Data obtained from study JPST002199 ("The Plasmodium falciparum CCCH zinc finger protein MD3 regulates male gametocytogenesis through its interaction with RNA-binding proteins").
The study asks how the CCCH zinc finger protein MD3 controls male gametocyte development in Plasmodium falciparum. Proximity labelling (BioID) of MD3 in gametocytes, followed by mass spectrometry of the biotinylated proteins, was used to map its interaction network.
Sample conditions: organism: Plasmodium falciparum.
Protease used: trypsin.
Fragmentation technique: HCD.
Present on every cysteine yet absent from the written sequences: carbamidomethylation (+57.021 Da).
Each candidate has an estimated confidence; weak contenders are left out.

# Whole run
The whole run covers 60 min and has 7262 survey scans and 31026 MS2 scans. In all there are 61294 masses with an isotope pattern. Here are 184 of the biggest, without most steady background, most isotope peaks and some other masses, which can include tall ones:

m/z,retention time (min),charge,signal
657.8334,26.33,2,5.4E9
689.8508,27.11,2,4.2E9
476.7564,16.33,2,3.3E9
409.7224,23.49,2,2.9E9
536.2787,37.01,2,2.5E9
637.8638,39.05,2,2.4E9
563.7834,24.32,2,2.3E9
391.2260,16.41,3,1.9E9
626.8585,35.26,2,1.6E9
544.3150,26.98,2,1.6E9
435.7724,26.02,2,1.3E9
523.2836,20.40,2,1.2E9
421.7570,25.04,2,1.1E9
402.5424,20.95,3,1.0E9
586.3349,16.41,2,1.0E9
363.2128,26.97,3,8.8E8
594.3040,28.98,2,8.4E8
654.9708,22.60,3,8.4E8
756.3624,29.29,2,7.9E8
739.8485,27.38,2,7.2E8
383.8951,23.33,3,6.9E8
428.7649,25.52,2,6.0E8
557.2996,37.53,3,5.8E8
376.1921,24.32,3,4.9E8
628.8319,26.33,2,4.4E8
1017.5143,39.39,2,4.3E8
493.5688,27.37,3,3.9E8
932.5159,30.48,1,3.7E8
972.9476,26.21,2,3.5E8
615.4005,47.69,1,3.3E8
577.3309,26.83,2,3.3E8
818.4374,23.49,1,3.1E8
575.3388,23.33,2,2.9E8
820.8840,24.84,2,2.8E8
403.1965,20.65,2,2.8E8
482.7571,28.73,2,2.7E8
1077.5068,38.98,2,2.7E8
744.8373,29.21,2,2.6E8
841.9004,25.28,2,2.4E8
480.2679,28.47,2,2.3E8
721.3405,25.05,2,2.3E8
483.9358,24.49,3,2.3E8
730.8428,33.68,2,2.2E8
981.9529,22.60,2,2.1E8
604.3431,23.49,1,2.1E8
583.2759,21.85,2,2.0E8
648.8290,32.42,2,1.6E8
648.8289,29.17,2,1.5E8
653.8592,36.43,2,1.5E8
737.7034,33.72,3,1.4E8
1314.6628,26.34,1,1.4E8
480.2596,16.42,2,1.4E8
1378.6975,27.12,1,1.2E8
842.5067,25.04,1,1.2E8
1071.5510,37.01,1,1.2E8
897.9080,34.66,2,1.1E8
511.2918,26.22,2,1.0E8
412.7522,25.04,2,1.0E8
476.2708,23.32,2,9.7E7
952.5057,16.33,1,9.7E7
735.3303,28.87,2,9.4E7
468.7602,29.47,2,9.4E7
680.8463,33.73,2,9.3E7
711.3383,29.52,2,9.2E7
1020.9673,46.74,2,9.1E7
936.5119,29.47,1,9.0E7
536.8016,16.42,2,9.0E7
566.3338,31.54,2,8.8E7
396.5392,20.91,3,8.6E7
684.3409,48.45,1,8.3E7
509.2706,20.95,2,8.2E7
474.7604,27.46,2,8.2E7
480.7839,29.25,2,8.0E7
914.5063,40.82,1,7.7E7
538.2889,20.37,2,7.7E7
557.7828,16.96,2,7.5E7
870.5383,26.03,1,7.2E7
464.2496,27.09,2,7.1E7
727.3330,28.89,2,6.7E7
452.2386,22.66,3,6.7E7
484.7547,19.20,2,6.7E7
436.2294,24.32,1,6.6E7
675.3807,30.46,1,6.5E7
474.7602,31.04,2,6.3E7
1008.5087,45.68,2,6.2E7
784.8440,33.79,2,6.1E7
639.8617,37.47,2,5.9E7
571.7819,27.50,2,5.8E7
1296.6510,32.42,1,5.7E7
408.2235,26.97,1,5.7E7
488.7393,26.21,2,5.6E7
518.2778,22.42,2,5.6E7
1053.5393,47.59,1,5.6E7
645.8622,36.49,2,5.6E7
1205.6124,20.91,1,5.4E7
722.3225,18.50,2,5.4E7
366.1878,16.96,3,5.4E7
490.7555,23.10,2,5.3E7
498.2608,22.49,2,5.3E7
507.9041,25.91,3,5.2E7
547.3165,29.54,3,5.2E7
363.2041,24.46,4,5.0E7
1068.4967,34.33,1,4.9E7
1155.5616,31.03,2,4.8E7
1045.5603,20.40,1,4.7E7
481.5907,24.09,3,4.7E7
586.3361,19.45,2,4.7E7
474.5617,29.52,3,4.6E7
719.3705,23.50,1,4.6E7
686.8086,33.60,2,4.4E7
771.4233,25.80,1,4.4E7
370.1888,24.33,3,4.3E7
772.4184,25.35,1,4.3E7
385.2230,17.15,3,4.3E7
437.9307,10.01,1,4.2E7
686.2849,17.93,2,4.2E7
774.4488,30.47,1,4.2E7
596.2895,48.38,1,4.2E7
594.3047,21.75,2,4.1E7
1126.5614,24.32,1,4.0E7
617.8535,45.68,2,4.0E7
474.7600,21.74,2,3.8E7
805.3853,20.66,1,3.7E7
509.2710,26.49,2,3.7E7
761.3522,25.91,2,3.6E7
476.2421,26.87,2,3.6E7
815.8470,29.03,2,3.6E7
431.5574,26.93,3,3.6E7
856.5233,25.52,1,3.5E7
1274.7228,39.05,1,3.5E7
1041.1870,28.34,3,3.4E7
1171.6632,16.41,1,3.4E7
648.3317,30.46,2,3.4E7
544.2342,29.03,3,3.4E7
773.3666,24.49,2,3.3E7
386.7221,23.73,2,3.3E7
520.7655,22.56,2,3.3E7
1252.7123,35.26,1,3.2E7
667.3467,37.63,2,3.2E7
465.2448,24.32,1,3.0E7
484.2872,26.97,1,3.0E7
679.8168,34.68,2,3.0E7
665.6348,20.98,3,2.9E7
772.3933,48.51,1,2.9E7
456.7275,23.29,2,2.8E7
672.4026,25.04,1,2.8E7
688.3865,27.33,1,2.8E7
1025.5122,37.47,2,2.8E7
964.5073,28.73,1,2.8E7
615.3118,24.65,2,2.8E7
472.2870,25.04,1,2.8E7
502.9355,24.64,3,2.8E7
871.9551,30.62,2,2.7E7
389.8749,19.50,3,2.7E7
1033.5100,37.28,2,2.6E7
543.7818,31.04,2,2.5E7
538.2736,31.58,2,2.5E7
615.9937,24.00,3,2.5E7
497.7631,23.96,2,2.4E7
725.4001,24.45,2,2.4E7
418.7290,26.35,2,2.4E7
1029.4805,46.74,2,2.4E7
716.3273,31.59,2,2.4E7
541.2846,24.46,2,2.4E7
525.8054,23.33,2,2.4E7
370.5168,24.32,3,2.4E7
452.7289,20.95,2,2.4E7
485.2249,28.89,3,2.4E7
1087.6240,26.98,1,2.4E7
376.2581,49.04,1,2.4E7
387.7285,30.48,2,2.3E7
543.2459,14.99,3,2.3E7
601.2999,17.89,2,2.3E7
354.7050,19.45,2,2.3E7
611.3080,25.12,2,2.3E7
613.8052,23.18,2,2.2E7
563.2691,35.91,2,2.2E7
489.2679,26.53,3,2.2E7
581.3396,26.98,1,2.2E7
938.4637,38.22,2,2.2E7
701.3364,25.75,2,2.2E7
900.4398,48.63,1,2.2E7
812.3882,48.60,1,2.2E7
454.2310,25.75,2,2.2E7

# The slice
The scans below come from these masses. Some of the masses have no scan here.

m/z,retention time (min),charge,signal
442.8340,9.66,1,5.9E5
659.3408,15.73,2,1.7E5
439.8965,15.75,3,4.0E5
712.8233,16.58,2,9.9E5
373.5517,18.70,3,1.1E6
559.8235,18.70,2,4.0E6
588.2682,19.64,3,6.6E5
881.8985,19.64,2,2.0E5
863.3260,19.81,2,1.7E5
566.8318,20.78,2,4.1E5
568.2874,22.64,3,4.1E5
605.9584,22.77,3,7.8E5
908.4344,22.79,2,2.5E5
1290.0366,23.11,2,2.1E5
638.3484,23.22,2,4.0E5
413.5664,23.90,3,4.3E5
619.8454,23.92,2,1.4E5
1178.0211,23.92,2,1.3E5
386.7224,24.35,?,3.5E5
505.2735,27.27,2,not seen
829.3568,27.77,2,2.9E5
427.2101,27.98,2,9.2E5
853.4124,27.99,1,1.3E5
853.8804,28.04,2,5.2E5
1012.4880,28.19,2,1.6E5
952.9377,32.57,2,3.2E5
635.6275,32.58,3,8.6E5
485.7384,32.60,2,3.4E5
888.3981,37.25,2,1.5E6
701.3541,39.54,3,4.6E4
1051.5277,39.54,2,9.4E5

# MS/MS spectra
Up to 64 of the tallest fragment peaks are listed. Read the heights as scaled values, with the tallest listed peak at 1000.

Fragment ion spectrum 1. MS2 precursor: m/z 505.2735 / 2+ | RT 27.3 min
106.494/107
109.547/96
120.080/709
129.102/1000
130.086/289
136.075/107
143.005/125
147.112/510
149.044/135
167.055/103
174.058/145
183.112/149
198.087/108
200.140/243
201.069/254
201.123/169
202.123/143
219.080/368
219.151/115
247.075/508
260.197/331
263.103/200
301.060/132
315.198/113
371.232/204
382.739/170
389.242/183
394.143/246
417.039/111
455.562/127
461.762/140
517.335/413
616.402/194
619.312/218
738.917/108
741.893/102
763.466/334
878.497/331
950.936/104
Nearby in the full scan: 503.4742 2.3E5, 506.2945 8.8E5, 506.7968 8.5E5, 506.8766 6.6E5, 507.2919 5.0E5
Marked peaks:
| m/z | ion |
|---|---|
| 147.112 | y1 +K |
| 260.197 | y2 +L |
| 389.242 | y3 +E |
| 517.335 | y4 +K |
| 616.402 | y5 +V |
| 763.466 | y6 +F |
| 878.497 | y7 +D |
| 247.075 | b2 +MD |
| 394.143 | b3 +F |
| 129.102 | y1-H2O |
| 130.086 | y1-NH3 |
| 371.232 | y3-H2O |
| 219.080 | a2 |
| 263.103 | int(DF) |
| 120.080 | immonium F |
Likeliest peptide: MDFVKELK
Confidence: confident, 99%

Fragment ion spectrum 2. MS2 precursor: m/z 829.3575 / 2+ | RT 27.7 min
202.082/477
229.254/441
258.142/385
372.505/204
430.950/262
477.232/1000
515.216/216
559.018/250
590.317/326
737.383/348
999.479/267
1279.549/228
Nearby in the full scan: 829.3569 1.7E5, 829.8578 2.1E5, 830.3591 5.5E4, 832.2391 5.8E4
Marked peaks:
| m/z | ion |
|---|---|
| 477.232 | y4 |
| 590.317 | y5 +I |
| 737.383 | y6 +F |
| 999.479 | y8 +DF |
| 202.082 | b2 +SN |
| 258.142 | y2-H2O |
Likeliest peptide: SNNNNDDFFISNEK
Confidence: fairly confident, 90%

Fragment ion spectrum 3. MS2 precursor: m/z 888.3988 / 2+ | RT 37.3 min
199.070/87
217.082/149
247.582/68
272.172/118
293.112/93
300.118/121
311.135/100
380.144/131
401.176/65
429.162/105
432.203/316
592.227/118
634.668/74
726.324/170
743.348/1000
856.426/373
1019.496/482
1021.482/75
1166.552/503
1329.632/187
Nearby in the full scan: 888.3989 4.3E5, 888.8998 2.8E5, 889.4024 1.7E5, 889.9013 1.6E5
Marked peaks:
| m/z | ion |
|---|---|
| 272.172 | y2 +PR |
| 432.203 | y3 +C |
| 743.348 | y6 +PVD |
| 856.426 | y7 +L |
| 1019.496 | y8 +Y |
| 1166.552 | y9 +F |
| 1329.632 | y10 +Y |
| 726.324 | y6-NH3 |
| 300.118 | b3-H2O |
| 429.162 | b4-H2O |
| 592.227 | b5-H2O |
| 199.070 | int(SE-H2O) |
| 217.082 | int(SE) |
| 293.112 | int(EY) |
| 380.144 | int(SEY) |
Likeliest peptide: ETSEYFYLPVDCPR
Confidence: confident, 98%

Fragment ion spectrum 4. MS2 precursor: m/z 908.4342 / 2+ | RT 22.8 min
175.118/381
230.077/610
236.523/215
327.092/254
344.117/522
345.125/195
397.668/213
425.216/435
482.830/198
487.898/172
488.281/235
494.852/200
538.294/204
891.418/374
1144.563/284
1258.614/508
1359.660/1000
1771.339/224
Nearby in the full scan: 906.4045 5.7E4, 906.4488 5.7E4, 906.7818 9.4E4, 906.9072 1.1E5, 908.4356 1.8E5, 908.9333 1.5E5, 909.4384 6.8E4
Marked peaks:
| m/z | ion |
|---|---|
| 175.118 | y1 +R |
| 425.216 | y3 +YS |
| 538.294 | y4 +I |
| 1144.563 | y9 |
| 1258.614 | y10 +N |
| 1359.660 | y11 +T |
| 230.077 | b2 +DN |
| 344.117 | b3 +N |
| 327.092 | b3-NH3 |
Likeliest peptide: DNNLTNNYSNKIYSR
Confidence: confident, 99%

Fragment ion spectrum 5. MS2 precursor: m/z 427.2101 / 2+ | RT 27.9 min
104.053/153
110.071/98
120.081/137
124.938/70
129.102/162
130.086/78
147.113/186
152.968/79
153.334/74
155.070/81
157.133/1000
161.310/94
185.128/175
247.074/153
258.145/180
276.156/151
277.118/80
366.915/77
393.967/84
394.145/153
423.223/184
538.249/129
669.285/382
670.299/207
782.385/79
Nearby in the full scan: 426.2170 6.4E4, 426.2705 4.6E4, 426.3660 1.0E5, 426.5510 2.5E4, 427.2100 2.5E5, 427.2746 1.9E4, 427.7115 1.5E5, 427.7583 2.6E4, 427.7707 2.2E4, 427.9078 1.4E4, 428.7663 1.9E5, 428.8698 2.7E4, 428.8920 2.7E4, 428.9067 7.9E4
Marked peaks:
| m/z | ion |
|---|---|
| 147.113 | y1 +K |
| 276.156 | y2 +E |
| 423.223 | y3 +F |
| 538.249 | y4 +D |
| 669.285 | y5 +M |
| 782.385 | y6 +L |
| 185.128 | b2 +AL |
| 129.102 | y1-H2O |
| 130.086 | y1-NH3 |
| 258.145 | y2-H2O |
| 157.133 | a2 |
| 247.074 | int(MD) |
| 277.118 | int(FE) |
| 394.145 | int(MDF) |
| 104.053 | immonium M |
| 120.081 | immonium F |
Likeliest peptide: ALMDFEK
Confidence: confident, 99%

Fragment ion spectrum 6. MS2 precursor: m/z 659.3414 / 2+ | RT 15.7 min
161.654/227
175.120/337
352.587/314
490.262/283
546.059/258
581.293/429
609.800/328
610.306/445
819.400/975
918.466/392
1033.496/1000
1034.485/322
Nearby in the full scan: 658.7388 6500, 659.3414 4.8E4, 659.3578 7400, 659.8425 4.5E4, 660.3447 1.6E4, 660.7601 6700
Marked peaks:
| m/z | ion |
|---|---|
| 175.120 | y1 +R |
| 490.262 | y4 +ISD |
| 819.400 | y7 +SNQ |
| 918.466 | y8 +V |
| 1033.496 | y9 +D |
| 581.293 | y10²⁺ +K |
| 609.800 | y11²⁺ +G |
| 610.306 | y11²⁺ iso1 |
Likeliest peptide: VGKDVSNQISDR
Confidence: confident, 99%

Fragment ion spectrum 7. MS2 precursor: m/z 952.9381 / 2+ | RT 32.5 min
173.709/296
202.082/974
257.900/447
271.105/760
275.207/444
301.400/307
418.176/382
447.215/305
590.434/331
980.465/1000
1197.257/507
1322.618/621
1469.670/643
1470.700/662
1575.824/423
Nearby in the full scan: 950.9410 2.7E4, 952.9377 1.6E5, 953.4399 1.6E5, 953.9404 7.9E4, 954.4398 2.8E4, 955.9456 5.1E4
Marked peaks:
| m/z | ion |
|---|---|
| 275.207 | y2 +KK |
| 980.465 | y8 |
| 1322.618 | y11 +DNI |
| 1469.670 | y12 +F |
| 202.082 | b2 +NS |
| 271.105 | b3-H2O |
| 418.176 | b4-H2O |
Likeliest peptide: NSSFFDNISCETLDKK
Confidence: fairly confident, 90%

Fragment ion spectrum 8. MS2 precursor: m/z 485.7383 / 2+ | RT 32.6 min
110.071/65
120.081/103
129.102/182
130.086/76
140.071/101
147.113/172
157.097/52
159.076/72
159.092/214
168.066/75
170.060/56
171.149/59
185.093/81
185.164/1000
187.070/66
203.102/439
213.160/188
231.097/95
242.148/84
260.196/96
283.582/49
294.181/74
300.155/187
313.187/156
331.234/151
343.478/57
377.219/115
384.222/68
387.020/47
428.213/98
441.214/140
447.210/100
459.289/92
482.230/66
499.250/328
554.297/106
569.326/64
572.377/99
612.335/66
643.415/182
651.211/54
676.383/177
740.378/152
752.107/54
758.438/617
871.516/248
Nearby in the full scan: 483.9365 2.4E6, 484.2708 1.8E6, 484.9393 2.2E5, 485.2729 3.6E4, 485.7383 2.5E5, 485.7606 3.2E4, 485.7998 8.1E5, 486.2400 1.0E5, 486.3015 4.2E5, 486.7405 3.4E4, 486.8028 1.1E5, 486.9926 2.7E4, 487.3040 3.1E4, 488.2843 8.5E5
Marked peaks:
| m/z | ion |
|---|---|
| 147.113 | y1 +K |
| 294.181 | y2 +F |
| 441.214 | y3 +M(+15.99) |
| 554.297 | y4 +I |
| 740.378 | y5 +W |
| 231.097 | b2 +TE |
| 129.102 | y1-H2O |
| 130.086 | y1-NH3 |
| 377.219 | y3-CH4SO |
| 676.383 | y5-CH4SO |
| 203.102 | a2 |
| 120.081 | immonium F |
| 159.092 | immonium W |
Likeliest peptide: TEWIM(+15.99)FK
Confidence: confident, 99%

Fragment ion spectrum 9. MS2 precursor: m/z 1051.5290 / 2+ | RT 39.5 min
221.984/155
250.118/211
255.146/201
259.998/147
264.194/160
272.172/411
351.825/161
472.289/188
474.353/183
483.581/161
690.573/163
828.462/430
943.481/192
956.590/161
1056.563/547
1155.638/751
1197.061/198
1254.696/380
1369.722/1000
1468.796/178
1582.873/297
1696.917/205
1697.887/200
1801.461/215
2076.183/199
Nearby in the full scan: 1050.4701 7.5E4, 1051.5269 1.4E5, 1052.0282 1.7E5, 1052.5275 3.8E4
Marked peaks:
| m/z | ion |
|---|---|
| 272.172 | y2 +PR |
| 472.289 | y4 +TV |
| 828.462 | y7 +NIE |
| 943.481 | y8 +D |
| 1056.563 | y9 +L |
| 1155.638 | y10 +V |
| 1254.696 | y11 +V |
| 1369.722 | y12 +D |
| 1468.796 | y13 +V |
| 1582.873 | y14 +N |
| 1696.917 | y15 +N |
| 255.146 | y2-NH3 |
| 250.118 | a2 |
Likeliest peptide: NYQNNVDVVLDNIETVPR
Confidence: confident, 99%

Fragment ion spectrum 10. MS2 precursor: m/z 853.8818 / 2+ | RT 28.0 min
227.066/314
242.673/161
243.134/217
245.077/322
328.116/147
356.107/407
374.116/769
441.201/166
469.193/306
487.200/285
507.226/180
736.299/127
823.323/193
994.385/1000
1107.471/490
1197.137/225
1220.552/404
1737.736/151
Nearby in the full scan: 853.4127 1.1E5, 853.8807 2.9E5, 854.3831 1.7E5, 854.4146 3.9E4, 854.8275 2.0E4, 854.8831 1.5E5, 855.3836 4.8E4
Marked peaks:
| m/z | ion |
|---|---|
| 507.226 | y4 |
| 736.299 | y6 +ND |
| 823.323 | y7 +S |
| 469.193 | y8²⁺ +N |
| 994.385 | y9 +G |
| 1107.471 | y10 +L |
| 1220.552 | y11 +L |
| 245.077 | b2 +ED |
| 374.116 | b3 +E |
| 487.200 | b4 +I |
| 227.066 | b2-H2O |
| 356.107 | b3-H2O |
| 243.134 | int(EI) |
Likeliest peptide: EDEILLGNSNDDNMK
Confidence: confident, 99%

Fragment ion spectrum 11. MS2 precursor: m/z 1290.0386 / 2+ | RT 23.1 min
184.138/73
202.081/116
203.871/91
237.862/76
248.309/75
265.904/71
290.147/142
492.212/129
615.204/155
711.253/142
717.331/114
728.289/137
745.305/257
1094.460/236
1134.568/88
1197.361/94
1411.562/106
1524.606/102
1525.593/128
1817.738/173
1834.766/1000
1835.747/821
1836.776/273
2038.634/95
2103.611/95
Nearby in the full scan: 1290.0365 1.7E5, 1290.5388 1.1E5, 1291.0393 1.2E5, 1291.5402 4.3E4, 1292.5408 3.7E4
Marked peaks:
| m/z | ion |
|---|---|
| 290.147 | y2 +DR |
| 492.212 | y4 +SD |
| 1094.460 | y9 |
| 1524.606 | y13 |
| 1834.766 | y16 +PNV |
| 202.081 | b2 +NS |
| 745.305 | b7 |
| 1817.738 | y16-NH3 |
| 615.204 | b6-NH3 |
| 728.289 | b7-NH3 |
Likeliest peptide: NSSNDNIPNVNNSDNCNLTSDDR
Confidence: fairly confident, 90%

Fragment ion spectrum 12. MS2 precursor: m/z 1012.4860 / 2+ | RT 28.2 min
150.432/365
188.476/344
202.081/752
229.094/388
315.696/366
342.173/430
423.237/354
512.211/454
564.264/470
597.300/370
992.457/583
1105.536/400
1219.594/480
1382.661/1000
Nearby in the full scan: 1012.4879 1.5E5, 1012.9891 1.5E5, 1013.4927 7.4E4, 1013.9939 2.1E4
Marked peaks:
| m/z | ion |
|---|---|
| 564.264 | y5 |
| 992.457 | y9 |
| 1105.536 | y10 +I |
| 1219.594 | y11 +N |
| 1382.661 | y12 +Y |
| 202.081 | b2 +SN |
| 512.211 | b5-NH3 |
| 229.094 | int(NN) |
Likeliest peptide: SNVNNIYNINNSINDSTK
Confidence: fairly confident, 90%

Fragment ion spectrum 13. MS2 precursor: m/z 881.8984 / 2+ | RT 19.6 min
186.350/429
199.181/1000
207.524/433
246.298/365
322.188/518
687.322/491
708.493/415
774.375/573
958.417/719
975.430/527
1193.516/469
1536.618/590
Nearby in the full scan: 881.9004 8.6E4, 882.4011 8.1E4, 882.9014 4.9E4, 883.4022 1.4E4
Marked peaks:
| m/z | ion |
|---|---|
| 322.188 | y2 +FR |
| 687.322 | y5 +NNH |
| 774.375 | y6 +S |
| 975.430 | y8 +NS |
| 1193.516 | y10 +SM |
| 1536.618 | y13 +NDN |
| 958.417 | y8-NH3 |
| 199.181 | a2 |
Likeliest peptide: IINDNSMNSSNNHFR
Confidence: fairly confident, 90%

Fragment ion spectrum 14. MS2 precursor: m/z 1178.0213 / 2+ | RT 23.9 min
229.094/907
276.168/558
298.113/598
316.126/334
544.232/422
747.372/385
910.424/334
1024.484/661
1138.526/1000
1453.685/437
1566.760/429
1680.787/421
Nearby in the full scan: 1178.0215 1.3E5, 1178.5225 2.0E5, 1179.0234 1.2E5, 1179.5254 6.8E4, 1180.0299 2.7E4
Marked peaks:
| m/z | ion |
|---|---|
| 276.168 | y2 +TR |
| 747.372 | y6 |
| 910.424 | y7 +Y |
| 1024.484 | y8 +N |
| 1138.526 | y9 +N |
| 1680.787 | y14 |
| 229.094 | b2 +NN |
| 316.126 | b3 +S |
| 544.232 | b5 +ID |
| 298.113 | b3-H2O |
Likeliest peptide: NNSIDMNNSNINNYTNQQTR
Confidence: fairly confident, 90%

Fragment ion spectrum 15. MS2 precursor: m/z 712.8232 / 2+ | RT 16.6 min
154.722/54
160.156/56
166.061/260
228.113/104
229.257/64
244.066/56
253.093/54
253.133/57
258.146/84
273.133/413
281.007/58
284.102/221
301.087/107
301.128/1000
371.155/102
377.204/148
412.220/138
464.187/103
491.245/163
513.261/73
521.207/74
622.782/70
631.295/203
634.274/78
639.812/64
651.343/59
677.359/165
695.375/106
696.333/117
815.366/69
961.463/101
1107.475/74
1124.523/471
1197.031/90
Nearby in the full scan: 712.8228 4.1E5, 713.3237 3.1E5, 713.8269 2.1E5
Marked peaks:
| m/z | ion |
|---|---|
| 377.204 | y3 +TEK |
| 491.245 | y4 +N |
| 961.463 | y8 |
| 1124.523 | y9 +Y |
| 631.295 | y10²⁺ +H |
| 301.128 | b2 +YH |
| 464.187 | b3 +Y |
| 258.146 | y2-H2O |
| 1107.475 | y9-NH3 |
| 622.782 | y10-NH3²⁺ |
| 273.133 | a2 |
Likeliest peptide: YHYENNINTEK
Confidence: confident, 99%

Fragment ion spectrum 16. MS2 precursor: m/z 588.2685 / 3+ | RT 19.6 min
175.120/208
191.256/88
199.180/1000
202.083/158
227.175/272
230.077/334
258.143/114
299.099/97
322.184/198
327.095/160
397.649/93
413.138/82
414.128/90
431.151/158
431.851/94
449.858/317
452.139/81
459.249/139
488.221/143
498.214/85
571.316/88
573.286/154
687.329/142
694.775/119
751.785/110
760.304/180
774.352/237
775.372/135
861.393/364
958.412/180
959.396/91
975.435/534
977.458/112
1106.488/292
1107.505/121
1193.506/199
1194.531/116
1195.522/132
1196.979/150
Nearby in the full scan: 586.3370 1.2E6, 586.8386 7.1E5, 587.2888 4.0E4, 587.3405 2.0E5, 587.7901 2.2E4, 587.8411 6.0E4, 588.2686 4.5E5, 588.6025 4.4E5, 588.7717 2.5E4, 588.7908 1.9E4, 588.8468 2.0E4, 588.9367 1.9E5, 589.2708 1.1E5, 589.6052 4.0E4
Same neutral mass as scan 13, at another charge and at about the same time. The peaks in common include scan 13's y2, y5, y8 and y10.
Marked peaks:
| m/z | ion |
|---|---|
| 175.120 | y1 +R |
| 322.184 | y2 +F |
| 459.249 | y3 +H |
| 573.286 | y4 +N |
| 687.329 | y5 +N |
| 774.352 | y6 +S |
| 861.393 | y7 +S |
| 975.435 | y8 +N |
| 488.221 | y8²⁺ |
| 1106.488 | y9 +M |
| 1193.506 | y10 +S |
| 227.175 | b2 +II |
| 958.412 | y8-NH3 |
| 760.304 | y13-NH3²⁺ |
| 199.180 | a2 |
| 202.083 | int(NS) |
| 230.077 | int(ND) |
| 431.151 | int(NDNS) |
Likeliest peptide: IINDNSMNSSNNHFR
Confidence: confident, 99%

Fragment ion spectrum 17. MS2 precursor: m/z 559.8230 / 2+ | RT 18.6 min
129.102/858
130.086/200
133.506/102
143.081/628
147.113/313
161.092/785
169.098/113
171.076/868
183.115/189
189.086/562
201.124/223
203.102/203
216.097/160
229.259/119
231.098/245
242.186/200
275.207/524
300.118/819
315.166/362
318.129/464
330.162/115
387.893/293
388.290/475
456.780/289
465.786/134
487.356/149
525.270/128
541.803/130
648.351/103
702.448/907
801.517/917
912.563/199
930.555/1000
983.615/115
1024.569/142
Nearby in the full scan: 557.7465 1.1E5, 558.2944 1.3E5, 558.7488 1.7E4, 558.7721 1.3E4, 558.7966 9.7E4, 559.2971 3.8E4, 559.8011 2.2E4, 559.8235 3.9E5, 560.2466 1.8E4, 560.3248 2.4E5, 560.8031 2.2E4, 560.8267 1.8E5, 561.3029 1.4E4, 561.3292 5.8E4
Marked peaks:
| m/z | ion |
|---|---|
| 147.113 | y1 +K |
| 275.207 | y2 +K |
| 388.290 | y3 +L |
| 487.356 | y4 +V |
| 702.448 | y6 +NT |
| 801.517 | y7 +V |
| 930.555 | y8 +E |
| 465.786 | y8²⁺ |
| 189.086 | b2 +ST |
| 318.129 | b3 +E |
| 129.102 | y1-H2O |
| 130.086 | y1-NH3 |
| 456.780 | y8-H2O²⁺ |
| 171.076 | b2-H2O |
| 300.118 | b3-H2O |
| 161.092 | a2 |
| 201.124 | int(TV) |
| 203.102 | int(TE-CO) |
| 216.097 | int(NT) |
| 231.098 | int(TE) |
| 242.186 | int(LK) |
| 315.166 | int(VNT) |
Likeliest peptide: STEVNTVLKK
Confidence: confident, 99%

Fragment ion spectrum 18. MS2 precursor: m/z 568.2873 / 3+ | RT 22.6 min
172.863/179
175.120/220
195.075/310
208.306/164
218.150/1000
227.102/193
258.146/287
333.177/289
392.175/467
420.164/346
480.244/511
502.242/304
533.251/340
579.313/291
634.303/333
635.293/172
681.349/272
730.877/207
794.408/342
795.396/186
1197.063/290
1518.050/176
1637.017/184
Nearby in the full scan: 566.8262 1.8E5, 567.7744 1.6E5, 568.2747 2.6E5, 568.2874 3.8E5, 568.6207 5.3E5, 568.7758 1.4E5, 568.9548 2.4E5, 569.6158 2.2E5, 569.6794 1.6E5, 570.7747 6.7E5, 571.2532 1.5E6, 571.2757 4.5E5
Marked peaks:
| m/z | ion |
|---|---|
| 218.150 | y2 +AK |
| 333.177 | y3 +D |
| 480.244 | y4 +F |
| 579.313 | y5 +V |
| 794.408 | y7 +NT |
| 681.349 | y12²⁺ |
| 730.877 | y13²⁺ +V |
| 502.242 | y9-NH3²⁺ |
| 227.102 | int(PE) |
Likeliest peptide: NQVARNPENTVFDAK
Confidence: confident, 99%

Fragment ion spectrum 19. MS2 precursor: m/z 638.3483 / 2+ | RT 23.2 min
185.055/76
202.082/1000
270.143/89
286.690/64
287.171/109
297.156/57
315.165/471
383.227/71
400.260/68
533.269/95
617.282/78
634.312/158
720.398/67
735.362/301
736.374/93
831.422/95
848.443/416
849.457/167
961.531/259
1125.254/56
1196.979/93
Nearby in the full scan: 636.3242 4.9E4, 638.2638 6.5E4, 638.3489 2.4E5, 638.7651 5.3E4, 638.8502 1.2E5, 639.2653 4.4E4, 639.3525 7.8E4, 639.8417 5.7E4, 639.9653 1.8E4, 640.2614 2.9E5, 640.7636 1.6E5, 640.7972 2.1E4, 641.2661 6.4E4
Marked peaks:
| m/z | ion |
|---|---|
| 533.269 | y5 |
| 634.312 | y6 +T |
| 735.362 | y7 +T |
| 848.443 | y8 +I |
| 961.531 | y9 +I |
| 202.082 | b2 +SN |
| 315.165 | b3 +I |
| 617.282 | y6-NH3 |
| 831.422 | y8-NH3 |
| 185.055 | b2-NH3 |
| 297.156 | b3-H2O |
| 287.171 | a3 |
Likeliest peptide: SNIIITTSNNAK
Confidence: confident, 99%

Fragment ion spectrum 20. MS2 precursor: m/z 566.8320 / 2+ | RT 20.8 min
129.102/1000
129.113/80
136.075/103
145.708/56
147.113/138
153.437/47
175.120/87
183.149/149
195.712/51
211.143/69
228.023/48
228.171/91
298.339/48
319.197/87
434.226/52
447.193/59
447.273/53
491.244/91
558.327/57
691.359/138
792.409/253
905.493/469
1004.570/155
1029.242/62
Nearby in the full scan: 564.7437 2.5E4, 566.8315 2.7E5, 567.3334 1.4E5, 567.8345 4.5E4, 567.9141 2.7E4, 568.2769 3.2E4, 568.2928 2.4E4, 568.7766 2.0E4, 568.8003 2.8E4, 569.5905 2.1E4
Marked peaks:
| m/z | ion |
|---|---|
| 147.113 | y1 +K |
| 319.197 | y3 +AT |
| 434.226 | y4 +D |
| 491.244 | y5 +G |
| 691.359 | y7 +SL |
| 792.409 | y8 +T |
| 905.493 | y9 +L |
| 1004.570 | y10 +V |
| 228.171 | b2 +KV |
| 129.102 | y1-H2O |
| 211.143 | b2-NH3 |
| 558.327 | precursor-NH3²⁺ |
Likeliest peptide: KVLTSLGDATK
Confidence: confident, 99%

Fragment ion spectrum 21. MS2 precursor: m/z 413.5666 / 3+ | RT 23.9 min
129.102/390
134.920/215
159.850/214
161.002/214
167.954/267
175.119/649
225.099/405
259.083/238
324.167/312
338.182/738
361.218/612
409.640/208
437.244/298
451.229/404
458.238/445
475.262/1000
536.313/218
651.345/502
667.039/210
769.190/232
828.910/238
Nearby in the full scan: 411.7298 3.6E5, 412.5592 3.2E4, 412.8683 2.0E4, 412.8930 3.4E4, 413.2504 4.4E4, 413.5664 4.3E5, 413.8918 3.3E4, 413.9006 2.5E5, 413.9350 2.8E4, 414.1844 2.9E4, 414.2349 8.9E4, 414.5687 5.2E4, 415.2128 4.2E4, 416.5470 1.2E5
Marked peaks:
| m/z | ion |
|---|---|
| 175.119 | y1 +R |
| 361.218 | y3 +SV |
| 475.262 | y4 +N |
| 338.182 | b3 +ISH |
| 536.313 | b5 +VV |
| 651.345 | b6 +D |
| 458.238 | y4-NH3 |
| 225.099 | int(SH) |
| 324.167 | int(SHV) |
| 451.229 | int(HVVD) |
Likeliest peptide: ISHVVDINSVR
Confidence: confident, 99%

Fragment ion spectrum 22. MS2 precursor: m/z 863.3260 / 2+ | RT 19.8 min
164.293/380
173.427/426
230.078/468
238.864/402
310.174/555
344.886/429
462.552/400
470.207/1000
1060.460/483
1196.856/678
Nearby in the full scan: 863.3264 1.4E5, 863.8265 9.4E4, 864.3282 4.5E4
Marked peaks:
| m/z | ion |
|---|---|
| 310.174 | y2 +YK |
| 470.207 | y3 +C |
| 1060.460 | y8 |
| 230.078 | b2 +ND |
Likeliest peptide: NDDSSM(+15.99)NNNTFCYK
Confidence: fairly confident, 90%

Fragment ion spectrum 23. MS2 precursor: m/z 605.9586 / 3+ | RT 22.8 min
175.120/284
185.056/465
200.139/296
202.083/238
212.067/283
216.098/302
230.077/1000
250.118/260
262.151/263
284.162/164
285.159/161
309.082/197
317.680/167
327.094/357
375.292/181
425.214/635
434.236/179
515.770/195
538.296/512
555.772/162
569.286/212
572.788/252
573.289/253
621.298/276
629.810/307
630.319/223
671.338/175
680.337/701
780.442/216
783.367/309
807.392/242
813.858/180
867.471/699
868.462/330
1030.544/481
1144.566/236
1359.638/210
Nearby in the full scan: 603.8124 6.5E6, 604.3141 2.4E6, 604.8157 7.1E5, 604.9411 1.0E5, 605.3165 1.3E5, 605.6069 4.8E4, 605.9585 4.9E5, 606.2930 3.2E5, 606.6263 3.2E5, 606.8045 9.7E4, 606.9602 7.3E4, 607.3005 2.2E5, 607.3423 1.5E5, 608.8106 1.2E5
Same neutral mass as scan 4, in a different charge state and at about the same time. Recurring here: scan 4's b2, y1, y3, y4 and y9.
Marked peaks:
| m/z | ion |
|---|---|
| 175.120 | y1 +R |
| 262.151 | y2 +S |
| 425.214 | y3 +Y |
| 538.296 | y4 +I |
| 780.442 | y6 +NK |
| 867.471 | y7 +S |
| 434.236 | y7²⁺ |
| 1030.544 | y8 +Y |
| 515.770 | y8²⁺ |
| 1144.566 | y9 +N |
| 572.788 | y9²⁺ |
| 629.810 | y10²⁺ +N |
| 680.337 | y11²⁺ +T |
| 230.077 | b2 +DN |
| 621.298 | y10-NH3²⁺ |
| 671.338 | y11-H2O²⁺ |
| 212.067 | b2-H2O |
| 327.094 | b3-NH3 |
| 202.083 | a2 |
| 216.098 | int(TN) |
| 573.289 | y9²⁺ iso1 |
Likeliest peptide: DNNLTNNYSNKIYSR
Confidence: confident, 99%

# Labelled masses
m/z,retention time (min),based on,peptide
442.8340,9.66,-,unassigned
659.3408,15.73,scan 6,VGKDVSNQISDR
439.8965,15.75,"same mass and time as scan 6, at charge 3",VGKDVSNQISDR
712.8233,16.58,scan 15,YHYENNINTEK
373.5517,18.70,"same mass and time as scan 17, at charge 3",STEVNTVLKK
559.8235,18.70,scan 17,STEVNTVLKK
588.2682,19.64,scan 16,IINDNSMNSSNNHFR
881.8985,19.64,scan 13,IINDNSMNSSNNHFR
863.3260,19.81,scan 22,NDDSSM(+15.99)NNNTFCYK
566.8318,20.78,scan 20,KVLTSLGDATK
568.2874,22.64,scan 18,NQVARNPENTVFDAK
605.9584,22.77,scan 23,DNNLTNNYSNKIYSR
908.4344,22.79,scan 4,DNNLTNNYSNKIYSR
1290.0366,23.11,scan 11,NSSNDNIPNVNNSDNCNLTSDDR
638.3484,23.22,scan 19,SNIIITTSNNAK
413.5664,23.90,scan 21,ISHVVDINSVR
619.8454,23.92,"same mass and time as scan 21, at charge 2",ISHVVDINSVR
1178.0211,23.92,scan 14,NNSIDMNNSNINNYTNQQTR
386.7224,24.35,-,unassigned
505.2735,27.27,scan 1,MDFVKELK
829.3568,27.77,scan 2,SNNNNDDFFISNEK
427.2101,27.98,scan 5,ALMDFEK
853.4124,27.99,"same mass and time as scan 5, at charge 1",ALMDFEK
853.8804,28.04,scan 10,EDEILLGNSNDDNMK
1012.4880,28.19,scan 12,SNVNNIYNINNSINDSTK
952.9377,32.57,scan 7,NSSFFDNISCETLDKK
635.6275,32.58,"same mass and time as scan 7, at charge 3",NSSFFDNISCETLDKK
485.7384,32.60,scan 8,TEWIM(+15.99)FK
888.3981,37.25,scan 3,ETSEYFYLPVDCPR
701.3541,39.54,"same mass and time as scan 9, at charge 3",NYQNNVDVVLDNIETVPR
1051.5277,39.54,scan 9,NYQNNVDVVLDNIETVPR